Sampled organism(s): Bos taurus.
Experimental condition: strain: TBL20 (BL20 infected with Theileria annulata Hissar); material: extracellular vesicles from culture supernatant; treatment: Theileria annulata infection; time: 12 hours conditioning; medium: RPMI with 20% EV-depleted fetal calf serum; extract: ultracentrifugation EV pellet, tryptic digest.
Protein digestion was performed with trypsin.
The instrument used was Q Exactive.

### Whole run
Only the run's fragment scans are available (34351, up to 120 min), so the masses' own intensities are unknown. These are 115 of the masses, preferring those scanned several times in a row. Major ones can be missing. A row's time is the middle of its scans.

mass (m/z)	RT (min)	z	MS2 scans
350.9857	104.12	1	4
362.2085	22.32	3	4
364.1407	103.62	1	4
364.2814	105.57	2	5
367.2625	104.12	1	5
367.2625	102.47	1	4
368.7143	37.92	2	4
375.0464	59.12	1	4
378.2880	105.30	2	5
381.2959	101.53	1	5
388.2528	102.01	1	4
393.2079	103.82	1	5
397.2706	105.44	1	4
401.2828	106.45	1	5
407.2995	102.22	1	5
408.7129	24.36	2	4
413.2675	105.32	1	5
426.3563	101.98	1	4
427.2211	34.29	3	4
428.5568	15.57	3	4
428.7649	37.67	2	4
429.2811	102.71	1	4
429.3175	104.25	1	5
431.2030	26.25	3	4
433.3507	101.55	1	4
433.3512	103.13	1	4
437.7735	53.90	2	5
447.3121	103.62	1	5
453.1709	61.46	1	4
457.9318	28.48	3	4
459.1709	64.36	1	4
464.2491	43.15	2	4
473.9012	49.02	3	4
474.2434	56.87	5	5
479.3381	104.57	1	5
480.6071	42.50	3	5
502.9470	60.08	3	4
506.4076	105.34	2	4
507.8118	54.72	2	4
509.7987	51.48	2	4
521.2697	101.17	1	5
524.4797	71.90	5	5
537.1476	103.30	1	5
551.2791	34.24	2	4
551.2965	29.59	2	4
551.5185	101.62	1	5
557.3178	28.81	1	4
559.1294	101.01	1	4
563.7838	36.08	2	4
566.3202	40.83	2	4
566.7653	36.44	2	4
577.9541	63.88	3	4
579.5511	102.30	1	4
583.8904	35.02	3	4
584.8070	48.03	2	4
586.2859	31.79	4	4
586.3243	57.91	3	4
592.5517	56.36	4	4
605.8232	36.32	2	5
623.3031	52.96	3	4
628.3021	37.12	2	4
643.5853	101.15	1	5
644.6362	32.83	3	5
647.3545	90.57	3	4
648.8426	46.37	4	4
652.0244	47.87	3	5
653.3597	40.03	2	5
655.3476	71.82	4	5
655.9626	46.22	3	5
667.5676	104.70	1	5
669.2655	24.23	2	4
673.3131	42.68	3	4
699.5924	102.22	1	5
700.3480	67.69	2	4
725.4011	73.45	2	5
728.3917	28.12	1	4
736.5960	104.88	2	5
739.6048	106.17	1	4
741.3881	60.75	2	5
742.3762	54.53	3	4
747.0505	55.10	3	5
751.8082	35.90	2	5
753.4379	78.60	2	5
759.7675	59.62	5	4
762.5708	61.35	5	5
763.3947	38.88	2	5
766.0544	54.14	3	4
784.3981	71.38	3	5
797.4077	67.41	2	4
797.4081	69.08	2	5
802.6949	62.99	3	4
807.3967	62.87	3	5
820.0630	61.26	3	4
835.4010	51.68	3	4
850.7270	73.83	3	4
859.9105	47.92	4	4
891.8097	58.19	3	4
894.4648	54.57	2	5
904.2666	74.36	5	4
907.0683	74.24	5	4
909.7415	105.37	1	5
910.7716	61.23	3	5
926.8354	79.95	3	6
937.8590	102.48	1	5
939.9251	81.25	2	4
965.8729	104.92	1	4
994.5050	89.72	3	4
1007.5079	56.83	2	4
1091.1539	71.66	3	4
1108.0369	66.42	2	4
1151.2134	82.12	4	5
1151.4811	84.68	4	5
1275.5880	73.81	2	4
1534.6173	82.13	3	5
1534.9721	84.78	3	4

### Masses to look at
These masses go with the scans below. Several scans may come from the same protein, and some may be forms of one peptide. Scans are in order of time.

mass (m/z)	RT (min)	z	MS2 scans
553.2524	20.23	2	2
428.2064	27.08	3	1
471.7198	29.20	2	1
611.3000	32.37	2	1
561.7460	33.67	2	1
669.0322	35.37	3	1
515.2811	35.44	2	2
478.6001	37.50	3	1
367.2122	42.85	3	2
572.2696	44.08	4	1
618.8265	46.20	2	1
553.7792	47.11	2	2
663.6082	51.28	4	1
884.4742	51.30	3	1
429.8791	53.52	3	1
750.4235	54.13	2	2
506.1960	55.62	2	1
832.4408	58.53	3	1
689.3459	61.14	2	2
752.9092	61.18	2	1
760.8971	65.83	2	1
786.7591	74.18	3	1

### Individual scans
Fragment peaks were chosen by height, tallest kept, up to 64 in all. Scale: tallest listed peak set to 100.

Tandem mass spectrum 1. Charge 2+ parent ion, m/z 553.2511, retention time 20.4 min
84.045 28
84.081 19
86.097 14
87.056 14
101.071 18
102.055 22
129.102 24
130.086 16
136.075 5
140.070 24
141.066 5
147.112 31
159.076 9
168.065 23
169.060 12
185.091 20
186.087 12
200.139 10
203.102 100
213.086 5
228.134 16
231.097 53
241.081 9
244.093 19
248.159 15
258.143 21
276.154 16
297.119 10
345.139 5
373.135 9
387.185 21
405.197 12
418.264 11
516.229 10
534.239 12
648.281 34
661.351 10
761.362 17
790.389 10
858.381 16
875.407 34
Peptide candidates:
- TENLNEEEK [0.99]
Fragment annotation:
* 203.10 = a2
* 231.10 = b2
* 648.28 = y5
* 875.41 = y7
* 147.11 = y1
* 84.05 = imm. E-18
* 129.10 = y1-18
* 102.06 = imm. E
* 387.19 = y3-18
* 258.14 = y2-18
* 84.08 = imm. K-17
* 244.09 = internal-EN
* 761.36 = y6
* 228.13 = internal-NL
* 858.38 = y7-17
* 276.15 = y2
* 130.09 = y1-17
* 87.06 = imm. N
* 86.10 = imm. L/I
* 534.24 = y4
* 405.20 = y3
* 516.23 = y4-18
* 200.14 = internal-NL-28
* 373.14 = internal-NEE
* 213.09 = b2-18
* 345.14 = b3

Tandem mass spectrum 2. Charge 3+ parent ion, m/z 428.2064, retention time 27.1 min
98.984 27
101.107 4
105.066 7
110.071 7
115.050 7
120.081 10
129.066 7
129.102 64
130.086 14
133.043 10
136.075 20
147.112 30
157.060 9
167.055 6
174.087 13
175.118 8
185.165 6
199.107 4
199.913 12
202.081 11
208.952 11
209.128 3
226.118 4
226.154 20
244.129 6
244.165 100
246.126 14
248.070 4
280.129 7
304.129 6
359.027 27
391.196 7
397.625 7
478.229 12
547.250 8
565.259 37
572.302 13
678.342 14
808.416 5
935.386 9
Peptide candidates:
- NSC[+57.0215]ISSFKDPK [0.90]
Fragment annotation:
* 244.17 = y2
* 129.10 = y1-18
* 147.11 = y1
* 226.15 = y2-18
* 130.09 = y1-17
* 174.09 = a2
* 478.23 = internal-SFKD
* 202.08 = b2
* 133.04 = imm. C(cam)
* 120.08 = imm. F
* 391.20 = internal-FKD
* 808.42 = y7
* 101.11 = imm. K

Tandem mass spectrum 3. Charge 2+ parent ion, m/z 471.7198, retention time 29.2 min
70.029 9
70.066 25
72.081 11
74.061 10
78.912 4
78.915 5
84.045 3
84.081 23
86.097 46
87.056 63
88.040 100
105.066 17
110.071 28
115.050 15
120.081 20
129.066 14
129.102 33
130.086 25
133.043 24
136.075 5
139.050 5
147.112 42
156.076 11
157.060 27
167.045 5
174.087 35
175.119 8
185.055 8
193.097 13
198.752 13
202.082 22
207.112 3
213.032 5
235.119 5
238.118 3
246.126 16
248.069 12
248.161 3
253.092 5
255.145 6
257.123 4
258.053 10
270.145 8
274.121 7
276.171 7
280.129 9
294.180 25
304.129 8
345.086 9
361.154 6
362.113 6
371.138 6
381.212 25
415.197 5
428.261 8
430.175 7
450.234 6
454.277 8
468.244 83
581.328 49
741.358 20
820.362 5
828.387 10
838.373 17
Against scan 2, the neutral mass is about 340.17 Da lighter. Recurring here: that scan's b2 and y1. Moved by the same mass: that scan's y7 to 468.24 (y4 here).
Peptide candidates:
- NSC[+57.0215]ISSFK [0.99]
Fragment annotation:
* 468.24 = y4
* 87.06 = a1
* 581.33 = y5
* 86.10 = imm. L/I
* 147.11 = y1
* 174.09 = a2
* 129.10 = y1-18
* 130.09 = y1-17
* 294.18 = y2
* 381.21 = y3
* 133.04 = imm. C(cam)
* 84.08 = imm. K-17
* 202.08 = b2
* 120.08 = imm. F
* 741.36 = y6
* 246.13 = internal-C[+57.0215]I-28
* 248.07 = internal-SC[+57.0215]
* 828.39 = y7
* 345.09 = b3-17
* 185.06 = b2-17
* 274.12 = internal-C[+57.0215]I
* 276.17 = y2-18
* 362.11 = b3
* 450.23 = y4-18
* 361.15 = internal-SC[+57.0215]I

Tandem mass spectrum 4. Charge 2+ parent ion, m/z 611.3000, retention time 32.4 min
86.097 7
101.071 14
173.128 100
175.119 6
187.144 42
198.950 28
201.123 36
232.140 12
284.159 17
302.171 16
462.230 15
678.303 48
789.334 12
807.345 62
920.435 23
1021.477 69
Peptide candidates:
- TVTLESETEGR [0.99]
Fragment annotation:
* 173.13 = a2
* 1021.48 = y9
* 807.35 = y7
* 678.30 = y6
* 201.12 = b2
* 920.44 = y8
* 284.16 = b3-18
* 302.17 = b3
* 462.23 = y4
* 232.14 = y2
* 789.33 = y7-18
* 86.10 = imm. L/I
* 175.12 = y1

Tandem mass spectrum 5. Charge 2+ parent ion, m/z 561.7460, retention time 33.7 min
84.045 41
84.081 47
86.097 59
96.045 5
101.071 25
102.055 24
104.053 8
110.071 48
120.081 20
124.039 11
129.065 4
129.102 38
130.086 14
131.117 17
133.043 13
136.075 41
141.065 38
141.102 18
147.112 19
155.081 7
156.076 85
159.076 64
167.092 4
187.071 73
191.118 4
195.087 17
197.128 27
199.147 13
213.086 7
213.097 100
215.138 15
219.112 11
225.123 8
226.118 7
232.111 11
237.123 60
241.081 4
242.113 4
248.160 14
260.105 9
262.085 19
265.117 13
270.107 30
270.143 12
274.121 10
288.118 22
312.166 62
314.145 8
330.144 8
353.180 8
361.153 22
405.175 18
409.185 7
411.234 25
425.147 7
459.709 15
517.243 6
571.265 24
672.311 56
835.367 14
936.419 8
Peptide candidates:
- GETYTC[+57.0215]VVGH [0.99]
Fragment annotation:
* 213.10 = y2
* 156.08 = y1
* 187.07 = b2
* 159.08 = a2
* 312.17 = y3
* 237.12 = internal-TY-28
* 672.31 = y6
* 110.07 = imm. H
* 136.08 = imm. Y
* 84.05 = imm. E-18
* 270.11 = b3-18
* 411.23 = y4
* 571.27 = y5
* 102.06 = imm. E
* 288.12 = b3
* 361.15 = internal-TC[+57.0215]V
* 262.09 = internal-TC[+57.0215]
* 195.09 = y2-18
* 459.71 = y8-18^2
* 835.37 = y7
* 265.12 = internal-TY
* 133.04 = imm. C(cam)
* 232.11 = internal-C[+57.0215]V-28
* 260.11 = internal-C[+57.0215]V
* 936.42 = y8
* 425.15 = internal-YTC[+57.0215]
* 409.19 = y7-18^2

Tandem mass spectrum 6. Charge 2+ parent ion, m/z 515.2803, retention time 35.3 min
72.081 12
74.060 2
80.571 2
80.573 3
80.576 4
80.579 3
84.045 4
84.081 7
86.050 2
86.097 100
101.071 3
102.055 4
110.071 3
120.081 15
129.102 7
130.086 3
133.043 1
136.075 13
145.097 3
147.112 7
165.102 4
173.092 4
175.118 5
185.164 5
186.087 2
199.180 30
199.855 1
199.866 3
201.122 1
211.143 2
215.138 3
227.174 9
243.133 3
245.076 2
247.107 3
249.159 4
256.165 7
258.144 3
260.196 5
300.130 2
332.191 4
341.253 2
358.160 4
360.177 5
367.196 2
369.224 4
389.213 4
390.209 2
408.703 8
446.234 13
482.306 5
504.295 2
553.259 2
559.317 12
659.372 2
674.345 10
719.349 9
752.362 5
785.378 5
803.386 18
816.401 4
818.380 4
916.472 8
Peptide candidates:
- ILEDIGGGQK [0.99]
Fragment annotation:
* 86.10 = imm. L/I
* 199.18 = a2
* 803.39 = y8
* 446.23 = y5
* 559.32 = y6
* 674.35 = y7
* 227.17 = b2
* 916.47 = y9
* 129.10 = y1-18
* 84.08 = imm. K-17
* 147.11 = y1
* 785.38 = y8-18
* 389.21 = y4
* 102.06 = imm. E
* 84.05 = imm. E-18
* 358.16 = internal-LED
* 332.19 = y3
* 101.07 = imm. Q
* 130.09 = y1-17
* 243.13 = internal-LE
* 258.14 = y2-17
* 215.14 = internal-LE-28
* 300.13 = internal-GGGQ
* 245.08 = internal-ED
* 186.09 = internal-GQ

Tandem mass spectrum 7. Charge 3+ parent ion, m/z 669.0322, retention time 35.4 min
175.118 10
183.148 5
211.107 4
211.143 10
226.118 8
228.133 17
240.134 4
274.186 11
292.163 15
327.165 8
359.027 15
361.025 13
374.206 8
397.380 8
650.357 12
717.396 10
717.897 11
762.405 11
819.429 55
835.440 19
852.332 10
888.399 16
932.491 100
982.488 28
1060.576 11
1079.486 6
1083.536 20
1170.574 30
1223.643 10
Peptide candidates:
- VQTDKPIYKPGQTVQFR [0.99]
Fragment annotation:
* 932.49 = y8
* 835.44 = y7
* 228.13 = b2
* 650.36 = y5
* 1060.58 = y9
* 717.90 = y12^2 isotope
* 717.40 = y12^2
* 1223.64 = y10
* 175.12 = y1
* 374.21 = internal-PIY
* 211.11 = b2-17

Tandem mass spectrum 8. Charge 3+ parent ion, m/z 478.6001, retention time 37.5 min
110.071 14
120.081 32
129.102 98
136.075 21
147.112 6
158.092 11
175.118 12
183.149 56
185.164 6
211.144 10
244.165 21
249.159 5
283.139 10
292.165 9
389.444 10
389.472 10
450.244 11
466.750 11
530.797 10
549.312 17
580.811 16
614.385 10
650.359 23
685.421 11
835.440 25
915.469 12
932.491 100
Against scan 7, this peptide measures about 571.30 Da lighter. Shared peaks include that scan's y1, y5, y7 and y8.
Peptide candidates:
- PIYKPGQTVQFR [0.99]
Fragment annotation:
* 932.49 = y8
* 183.15 = a2
* 120.08 = imm. F
* 835.44 = y7
* 650.36 = y5
* 136.08 = imm. Y
* 549.31 = y4
* 175.12 = y1
* 915.47 = y8-17
* 466.75 = y8^2
* 450.24 = y3
* 158.09 = y1-17
* 283.14 = internal-PGQ
* 530.80 = y9^2
* 211.14 = b2
* 292.17 = internal-YK

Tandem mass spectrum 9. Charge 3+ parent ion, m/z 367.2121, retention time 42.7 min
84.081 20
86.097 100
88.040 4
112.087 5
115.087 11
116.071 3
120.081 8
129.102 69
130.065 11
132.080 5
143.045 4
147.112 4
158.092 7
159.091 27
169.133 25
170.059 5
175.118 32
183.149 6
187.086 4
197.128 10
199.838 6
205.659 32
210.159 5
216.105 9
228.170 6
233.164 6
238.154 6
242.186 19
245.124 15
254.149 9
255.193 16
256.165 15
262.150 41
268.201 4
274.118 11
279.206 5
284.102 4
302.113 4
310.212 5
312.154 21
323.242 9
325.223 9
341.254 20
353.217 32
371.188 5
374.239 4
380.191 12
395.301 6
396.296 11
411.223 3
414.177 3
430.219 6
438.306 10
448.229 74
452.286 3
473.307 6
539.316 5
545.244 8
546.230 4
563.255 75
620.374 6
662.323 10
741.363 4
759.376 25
Peptide candidates:
- IKVPVDWSR [0.99]
Fragment annotation:
* 86.10 = imm. L/I
* 563.26 = y4
* 448.23 = y3
* 262.15 = y2
* 175.12 = y1
* 159.09 = imm. W
* 169.13 = internal-VP-28
* 759.38 = y6
* 312.15 = internal-PVD
* 341.25 = b3
* 84.08 = imm. K-17
* 242.19 = b2
* 245.12 = y2-17
* 380.19 = y6^2
* 274.12 = internal-WS
* 662.32 = y5
* 197.13 = internal-VP
* 438.31 = b4
* 216.11 = y3-17^2
* 325.22 = internal-KVP
* 323.24 = b3-18
* 545.24 = y4-18
* 158.09 = y1-17
* 228.17 = internal-KV
* 430.22 = y3-18
* 112.09 = imm. R-17
* 371.19 = y6-18^2
* 302.11 = internal-DW
* 88.04 = imm. D
* 546.23 = y4-17
* 741.36 = y6-18
* 411.22 = internal-VPVD

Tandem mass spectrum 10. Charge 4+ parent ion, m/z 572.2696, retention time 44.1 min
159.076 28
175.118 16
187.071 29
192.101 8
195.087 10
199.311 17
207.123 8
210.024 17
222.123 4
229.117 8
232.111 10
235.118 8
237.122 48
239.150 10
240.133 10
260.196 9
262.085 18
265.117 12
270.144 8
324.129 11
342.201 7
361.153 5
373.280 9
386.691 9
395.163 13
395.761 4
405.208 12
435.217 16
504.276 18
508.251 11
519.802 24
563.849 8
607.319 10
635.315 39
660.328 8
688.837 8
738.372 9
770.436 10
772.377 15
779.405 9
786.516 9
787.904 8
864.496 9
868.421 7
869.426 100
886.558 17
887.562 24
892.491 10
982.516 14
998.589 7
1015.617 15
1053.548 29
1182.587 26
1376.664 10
Peptide candidates:
- GETYTC[+57.0215]VVGHEALPHMVTER [0.99]
Fragment annotation:
* 869.43 = y7
* 237.12 = internal-TY-28
* 635.32 = y5
* 1053.55 = y9
* 187.07 = b2
* 159.08 = a2
* 1182.59 = y10
* 262.09 = internal-TC[+57.0215]
* 504.28 = y4
* 175.12 = y1
* 435.22 = y7^2
* 772.38 = y6
* 982.52 = y8
* 395.16 = internal-GHEA
* 265.12 = internal-TY
* 405.21 = y3
* 324.13 = internal-GHE
* 195.09 = internal-GH
* 1376.66 = y12
* 738.37 = y13^2
* 386.69 = y6^2
* 787.90 = y14^2
* 207.12 = internal-PH-28
* 688.84 = y12^2
* 235.12 = internal-PH
* 660.33 = y11^2
* 361.15 = internal-TC[+57.0215]V

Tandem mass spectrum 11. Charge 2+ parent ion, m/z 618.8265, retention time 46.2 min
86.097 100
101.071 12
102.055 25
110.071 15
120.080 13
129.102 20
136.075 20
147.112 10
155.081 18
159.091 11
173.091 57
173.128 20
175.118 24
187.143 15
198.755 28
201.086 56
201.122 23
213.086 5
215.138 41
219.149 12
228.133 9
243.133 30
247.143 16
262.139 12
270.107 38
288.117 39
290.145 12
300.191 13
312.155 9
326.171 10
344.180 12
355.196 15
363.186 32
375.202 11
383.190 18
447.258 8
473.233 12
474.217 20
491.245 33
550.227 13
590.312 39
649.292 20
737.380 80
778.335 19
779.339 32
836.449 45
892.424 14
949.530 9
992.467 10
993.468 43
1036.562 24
Peptide candidates:
- AESLVFVQTDK [0.99]
Fragment annotation:
* 86.10 = imm. L/I
* 737.38 = y6
* 173.09 = a2
* 201.09 = b2
* 836.45 = y7
* 590.31 = y5
* 288.12 = b3
* 270.11 = b3-18
* 491.25 = y4
* 363.19 = y3
* 102.06 = imm. E
* 1036.56 = y9
* 201.12 = internal-SL
* 173.13 = internal-SL-28
* 129.10 = y1-18
* 474.22 = y4-17
* 383.19 = b4-18
* 247.14 = internal-VF
* 120.08 = imm. F
* 300.19 = internal-SLV
* 219.15 = internal-VF-28
* 262.14 = y2
* 101.07 = imm. Q
* 473.23 = y4-18
* 375.20 = internal-FVQ
* 147.11 = y1
* 228.13 = internal-VQ
* 949.53 = y8
* 447.26 = internal-SLVF

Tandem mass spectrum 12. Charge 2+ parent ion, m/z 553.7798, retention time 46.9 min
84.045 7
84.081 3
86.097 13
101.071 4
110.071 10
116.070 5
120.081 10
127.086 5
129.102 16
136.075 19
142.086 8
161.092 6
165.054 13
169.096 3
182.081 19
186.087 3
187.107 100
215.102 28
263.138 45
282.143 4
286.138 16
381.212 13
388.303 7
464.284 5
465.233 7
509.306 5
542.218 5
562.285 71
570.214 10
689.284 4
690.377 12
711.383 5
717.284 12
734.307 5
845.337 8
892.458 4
Peptide candidates:
- DVAMKPPSVY [0.99]
Fragment annotation:
* 187.11 = a2
* 562.29 = y5
* 263.14 = y2-18
* 215.10 = b2
* 136.08 = imm. Y
* 182.08 = y1
* 286.14 = b3
* 381.21 = internal-PPSV
* 690.38 = y6
* 465.23 = y4
* 282.14 = internal-PPS
* 892.46 = y8
* 84.08 = imm. K-17

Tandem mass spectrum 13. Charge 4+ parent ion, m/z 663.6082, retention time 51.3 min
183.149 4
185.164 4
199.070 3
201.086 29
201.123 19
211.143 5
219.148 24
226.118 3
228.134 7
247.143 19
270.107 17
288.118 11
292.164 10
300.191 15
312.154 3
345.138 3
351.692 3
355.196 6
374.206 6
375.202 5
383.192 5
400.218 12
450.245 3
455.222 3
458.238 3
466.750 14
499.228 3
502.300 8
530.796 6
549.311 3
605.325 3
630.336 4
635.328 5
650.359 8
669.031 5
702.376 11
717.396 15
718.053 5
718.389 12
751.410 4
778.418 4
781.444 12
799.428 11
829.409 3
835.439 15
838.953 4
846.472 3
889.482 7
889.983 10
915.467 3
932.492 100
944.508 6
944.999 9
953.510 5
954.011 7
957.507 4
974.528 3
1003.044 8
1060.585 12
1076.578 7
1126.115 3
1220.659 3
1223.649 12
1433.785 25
Against scan 7, this peptide measures about 646.33 Da heavier. Shared peaks include that scan's y5, y7, y8, y9, y10 and y12^2.
Peptide candidates:
- AESLVFVQTDKPIYKPGQTVQFR [0.99]
Fragment annotation:
* 932.49 = y8
* 201.09 = b2
* 1433.79 = y12
* 219.15 = internal-VF-28
* 201.12 = internal-SL
* 247.14 = internal-VF
* 270.11 = b3-18
* 717.40 = y12^2
* 300.19 = internal-SLV
* 835.44 = y7
* 466.75 = y8^2
* 1060.59 = y9
* 781.44 = y13^2
* 1223.65 = y10
* 288.12 = b3
* 292.16 = internal-YK
* 889.98 = y15^2 isotope
* 945.00 = y16-17^2
* 1003.04 = y17^2
* 650.36 = y5
* 502.30 = internal-KPIY
* 889.48 = y15^2
* 1076.58 = y18^2
* 954.01 = y16^2 isotope
* 228.13 = internal-VQ
* 374.21 = internal-PIY
* 530.80 = y9^2
* 944.51 = y16-18^2
* 211.14 = internal-PI
* 953.51 = y16^2
* 669.03 = y17^3
* 375.20 = internal-FVQ
* 383.19 = b4-18
* 718.05 = y18^3
* 778.42 = y6
* 183.15 = internal-PI-28
* 838.95 = y14^2
* 957.51 = b9-18
* 549.31 = y4
* 915.47 = y8-17
* 458.24 = y8-17^2
* 450.25 = y3
* 345.14 = internal-QTD
* 1126.12 = y19^2

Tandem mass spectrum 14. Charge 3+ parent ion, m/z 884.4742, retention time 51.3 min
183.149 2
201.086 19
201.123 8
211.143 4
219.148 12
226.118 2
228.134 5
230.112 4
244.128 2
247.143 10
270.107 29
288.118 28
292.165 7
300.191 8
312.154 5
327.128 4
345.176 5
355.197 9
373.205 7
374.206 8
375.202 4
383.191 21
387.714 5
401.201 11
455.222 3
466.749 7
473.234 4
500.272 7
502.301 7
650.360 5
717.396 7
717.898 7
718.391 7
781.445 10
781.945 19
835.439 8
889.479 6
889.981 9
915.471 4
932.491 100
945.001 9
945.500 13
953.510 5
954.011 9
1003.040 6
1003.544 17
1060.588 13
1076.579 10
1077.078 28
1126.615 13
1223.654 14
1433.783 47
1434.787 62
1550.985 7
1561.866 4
Same neutral mass as scan 13, at another charge and at about the same time. The peaks in common include that scan's y10, y12, y12^2, y13^2, y15^2, y16^2, y17^2 and y18^2.
Peptide candidates:
- AESLVFVQTDKPIYKPGQTVQFR [0.99]
Fragment annotation:
* 932.49 = y8
* 1434.79 = y12 isotope
* 1433.78 = y12
* 270.11 = b3-18
* 288.12 = b3
* 383.19 = b4-18
* 201.09 = b2
* 781.95 = y13^2 isotope
* 1223.65 = y10
* 945.50 = y16-17^2 isotope
* 1060.59 = y9
* 219.15 = internal-VF-28
* 401.20 = b4
* 781.45 = y13^2
* 1076.58 = y18^2
* 247.14 = internal-VF
* 889.98 = y15^2 isotope
* 954.01 = y16^2 isotope
* 945.00 = y16-17^2
* 374.21 = internal-PIY
* 835.44 = y7
* 201.12 = internal-SL
* 300.19 = internal-SLV
* 292.17 = internal-YK
* 717.90 = y12^2 isotope
* 373.21 = a4
* 466.75 = y8^2
* 502.30 = internal-KPIY
* 717.40 = y12^2
* 500.27 = b5
* 889.48 = y15^2
* 1003.04 = y17^2
* 953.51 = y16^2
* 650.36 = y5
* 345.18 = internal-TDK
* 228.13 = internal-VQ
* 915.47 = y8-17
* 375.20 = internal-FVQ
* 1561.87 = y13
* 473.23 = internal-QTDK
* 211.14 = internal-PI
* 230.11 = internal-QT
* 244.13 = internal-DK
* 183.15 = internal-PI-28

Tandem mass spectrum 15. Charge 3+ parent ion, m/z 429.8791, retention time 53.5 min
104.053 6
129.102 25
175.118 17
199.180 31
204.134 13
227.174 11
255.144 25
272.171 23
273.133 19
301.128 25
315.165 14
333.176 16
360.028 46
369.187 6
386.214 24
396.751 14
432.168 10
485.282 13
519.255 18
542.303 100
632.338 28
Peptide candidates:
- NWMNSLGVNPR [0.99]
Fragment annotation:
* 542.30 = y5
* 255.14 = y2-17
* 301.13 = b2
* 386.21 = y3
* 272.17 = y2
* 273.13 = a2
* 175.12 = y1
* 315.17 = internal-NSL
* 485.28 = y4
* 432.17 = b3
* 369.19 = y3-17
* 104.05 = imm. M

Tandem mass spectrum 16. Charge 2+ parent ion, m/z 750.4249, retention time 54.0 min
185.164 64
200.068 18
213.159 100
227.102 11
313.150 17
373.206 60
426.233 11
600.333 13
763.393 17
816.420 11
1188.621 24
Peptide candidates:
- VLVPSQLYAGVPEK [0.90]
Fragment annotation:
* 213.16 = b2
* 185.16 = a2
* 373.21 = y3
* 1188.62 = y11
* 313.15 = internal-PSQ
* 763.39 = y7
* 600.33 = y6
* 227.10 = internal-PE
* 426.23 = internal-PSQL

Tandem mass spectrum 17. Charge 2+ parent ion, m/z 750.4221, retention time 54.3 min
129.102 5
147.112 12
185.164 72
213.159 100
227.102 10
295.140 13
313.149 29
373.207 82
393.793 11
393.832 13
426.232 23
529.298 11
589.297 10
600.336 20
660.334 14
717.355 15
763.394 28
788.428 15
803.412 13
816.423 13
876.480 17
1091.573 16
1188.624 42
Same precursor as scan 16 and at about the same time. Shared peaks include scan 16's b2, y3, y6, y7 and y11.
Peptide candidates:
- VLVPSQLYAGVPEK [0.99]
Fragment annotation:
* 213.16 = b2
* 373.21 = y3
* 185.16 = a2
* 1188.62 = y11
* 313.15 = internal-PSQ
* 763.39 = y7
* 426.23 = internal-PSQL
* 600.34 = y6
* 876.48 = y8
* 1091.57 = y10
* 660.33 = internal-PSQLYA
* 295.14 = internal-PSQ-18
* 147.11 = y1
* 529.30 = y5
* 589.30 = internal-PSQLY
* 227.10 = internal-PE
* 129.10 = y1-18

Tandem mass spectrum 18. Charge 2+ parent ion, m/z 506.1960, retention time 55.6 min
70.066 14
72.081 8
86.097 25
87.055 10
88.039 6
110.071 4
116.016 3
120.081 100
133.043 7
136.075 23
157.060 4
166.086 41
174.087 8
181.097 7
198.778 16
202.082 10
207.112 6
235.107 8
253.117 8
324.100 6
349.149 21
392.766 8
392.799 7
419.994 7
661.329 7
Peptide candidates:
- NSFYC[+57.0215]SSF [0.95]
Fragment annotation:
* 120.08 = imm. F
* 166.09 = y1
* 136.08 = imm. Y
* 349.15 = b3
* 87.06 = a1
* 202.08 = b2
* 253.12 = y2
* 174.09 = a2
* 235.11 = y2-18
* 133.04 = imm. C(cam)
* 324.10 = internal-YC[+57.0215]

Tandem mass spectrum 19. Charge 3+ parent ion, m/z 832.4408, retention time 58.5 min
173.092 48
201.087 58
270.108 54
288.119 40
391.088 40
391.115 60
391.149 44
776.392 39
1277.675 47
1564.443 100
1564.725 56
Relative to scan 14, this peptide measures about 156.10 Da lighter. Recurring here: scan 14's b2 and b3. Moved by the same mass: that scan's y8 to 776.39 (y7 here), y12 to 1277.68 (y11 here).
Peptide candidates:
- AESLVFVQTDKPIYKPGQTVQF [0.60]
Fragment annotation:
* 201.09 = b2
* 270.11 = b3-18
* 173.09 = a2
* 1277.68 = y11
* 288.12 = b3
* 776.39 = y7

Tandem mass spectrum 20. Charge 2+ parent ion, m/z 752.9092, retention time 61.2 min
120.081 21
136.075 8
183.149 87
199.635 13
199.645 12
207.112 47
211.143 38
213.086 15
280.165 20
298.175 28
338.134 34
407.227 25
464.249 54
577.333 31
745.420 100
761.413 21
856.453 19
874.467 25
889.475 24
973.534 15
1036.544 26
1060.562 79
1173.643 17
Peptide candidates:
- SFPLSVEPALGPYK [0.90]
Fragment annotation:
* 745.42 = y7
* 183.15 = internal-PL-28
* 1060.56 = y10
* 464.25 = y4
* 207.11 = a2
* 211.14 = internal-PL
* 577.33 = y5
* 298.18 = internal-PLS
* 874.47 = y8
* 407.23 = y3
* 120.08 = imm. F
* 280.17 = internal-PLS-18
* 856.45 = y8-18
* 1173.64 = y11
* 973.53 = y9
* 136.08 = imm. Y

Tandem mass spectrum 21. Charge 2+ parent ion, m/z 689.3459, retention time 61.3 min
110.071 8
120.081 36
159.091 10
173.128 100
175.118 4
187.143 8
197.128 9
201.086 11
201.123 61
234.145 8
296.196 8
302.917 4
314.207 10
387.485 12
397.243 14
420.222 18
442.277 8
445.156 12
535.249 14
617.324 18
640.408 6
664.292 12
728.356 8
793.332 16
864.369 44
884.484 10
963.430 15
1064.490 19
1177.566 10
Peptide candidates:
- SILTVAEEDWSK [0.99]
Fragment annotation:
* 173.13 = a2
* 201.12 = b2
* 864.37 = y7
* 1064.49 = y9
* 420.22 = y3
* 793.33 = y6
* 963.43 = y8
* 397.24 = b4-18
* 535.25 = y4
* 445.16 = internal-AEED
* 664.29 = y5
* 201.09 = internal-AE
* 1177.57 = y10
* 159.09 = imm. W
* 314.21 = b3
* 234.15 = y2
* 296.20 = b3-18

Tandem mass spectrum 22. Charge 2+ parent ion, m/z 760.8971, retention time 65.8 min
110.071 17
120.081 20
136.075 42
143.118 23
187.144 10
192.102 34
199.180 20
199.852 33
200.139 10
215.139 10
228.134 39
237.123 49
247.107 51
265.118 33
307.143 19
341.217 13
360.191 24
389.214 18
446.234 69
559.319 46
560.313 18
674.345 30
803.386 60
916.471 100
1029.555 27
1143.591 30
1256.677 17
Compared with scan 6, the neutral mass is about 491.23 Da heavier. Shared peaks include scan 6's y4, y5, y6, y7, y8 and y9.
Peptide candidates:
- YTLNILEDIGGGQK [0.99]
Fragment annotation:
* 916.47 = y9
* 446.23 = y5
* 803.39 = y8
* 247.11 = b2-18
* 237.12 = a2
* 559.32 = y6
* 136.08 = imm. Y
* 228.13 = internal-LN
* 265.12 = b2
* 674.35 = y7
* 1143.59 = y11
* 1029.56 = y10
* 360.19 = b3-18
* 389.21 = y4
* 1256.68 = y12
* 341.22 = internal-LNI
* 187.14 = internal-TL-28
* 200.14 = internal-LN-28
* 215.14 = internal-TL

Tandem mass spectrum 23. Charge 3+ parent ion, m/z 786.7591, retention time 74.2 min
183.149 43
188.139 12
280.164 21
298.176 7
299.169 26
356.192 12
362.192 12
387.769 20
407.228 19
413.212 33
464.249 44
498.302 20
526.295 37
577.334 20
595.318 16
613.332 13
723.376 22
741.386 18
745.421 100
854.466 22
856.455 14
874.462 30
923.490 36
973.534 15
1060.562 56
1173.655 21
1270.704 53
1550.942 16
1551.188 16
Against scan 20, this peptide measures about 853.45 Da heavier. Recurring here: scan 20's y3, y4, y5, y7, y8, y9, y10 and y11.
Peptide candidates:
- [+57.0215]-LQGGLSQLSFPLSVEPALGPYK [0.75]
Fragment annotation:
* 745.42 = y7
* 1060.56 = y10
* 1270.70 = y12
* 464.25 = y4
* 526.30 = b5
* 923.49 = b9-18
* 413.21 = b4
* 874.46 = y8
* 299.17 = b2
* 854.47 = b8
* 723.38 = b7-18
* 280.16 = internal-PLS-18
* 1173.66 = y11
* 498.30 = a5
* 577.33 = y5
* 407.23 = y3
* 741.39 = b7
* 595.32 = b6-18
* 973.53 = y9
* 856.46 = y8-18
* 613.33 = b6
* 356.19 = b3
* 298.18 = internal-PLS

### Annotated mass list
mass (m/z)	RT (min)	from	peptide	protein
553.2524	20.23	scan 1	TENLNEEEK	LCP1
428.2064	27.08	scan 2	NSC[+57.0215]ISSFKDPK	LCP1
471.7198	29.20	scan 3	NSC[+57.0215]ISSFK	LCP1
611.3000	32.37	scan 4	TVTLESETEGR	Pregnancy zone protein (F1MJK3)
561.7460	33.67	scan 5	GETYTC[+57.0215]VVGH	Ig mu chain C region (A0A3Q1M032)
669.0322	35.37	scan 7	VQTDKPIYKPGQTVQFR	Pregnancy zone protein (F1MJK3)
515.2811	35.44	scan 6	ILEDIGGGQK	LCP1
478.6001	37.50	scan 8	PIYKPGQTVQFR	Pregnancy zone protein (F1MJK3)
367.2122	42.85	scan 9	IKVPVDWSR	LCP1
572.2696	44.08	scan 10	GETYTC[+57.0215]VVGHEALPHMVTER	Ig mu chain C region (A0A3Q1M032)
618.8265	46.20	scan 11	AESLVFVQTDK	Pregnancy zone protein (F1MJK3)
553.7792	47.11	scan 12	DVAMKPPSVY	Ig mu chain C region (A0A3Q1M032)
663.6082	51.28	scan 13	AESLVFVQTDKPIYKPGQTVQFR	Pregnancy zone protein (F1MJK3)
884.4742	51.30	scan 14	AESLVFVQTDKPIYKPGQTVQFR	Pregnancy zone protein (F1MJK3)
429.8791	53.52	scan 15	NWMNSLGVNPR	LCP1
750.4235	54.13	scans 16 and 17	VLVPSQLYAGVPEK	Pregnancy zone protein (F1MJK3)
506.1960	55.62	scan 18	NSFYC[+57.0215]SSF	Pregnancy zone protein (F1MJK3)
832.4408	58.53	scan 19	AESLVFVQTDKPIYKPGQTVQF (uncertain)	Pregnancy zone protein (F1MJK3), if the peptide is right
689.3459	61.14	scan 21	SILTVAEEDWSK	Ig mu chain C region (A0A3Q1M032)
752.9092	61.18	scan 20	SFPLSVEPALGPYK	Pregnancy zone protein (F1MJK3)
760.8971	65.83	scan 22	YTLNILEDIGGGQK	LCP1
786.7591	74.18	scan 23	[+57.0215]-LQGGLSQLSFPLSVEPALGPYK (uncertain)	Pregnancy zone protein (F1MJK3), if the peptide is right

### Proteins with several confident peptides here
- Scans 1, 2, 3, 6, 9, 15 and 22: 7 peptides of Lymphocyte cytosolic protein 1 (LCP1, A0A3Q1LSN0). These scans cover residues 411-421, 442-450, 511-524, 544-554 and 580-588 of its 636 residues.
- Scans 4, 7, 8, 11, 13, 14, 16, 17, 18 and 20: 8 peptides of Pregnancy zone protein (LOC506828, F1MJK3). These scans cover residues 32-45, 60-70, 80-87, 120-142 and 186-199 of its 1491 residues. Scans 19 and 23 may belong here too.
- Scans 5, 10, 12 and 21: 4 peptides of Ig mu chain C region (A0A3Q1M032). These scans cover residues 373-382 and 446-477 of its 503 residues.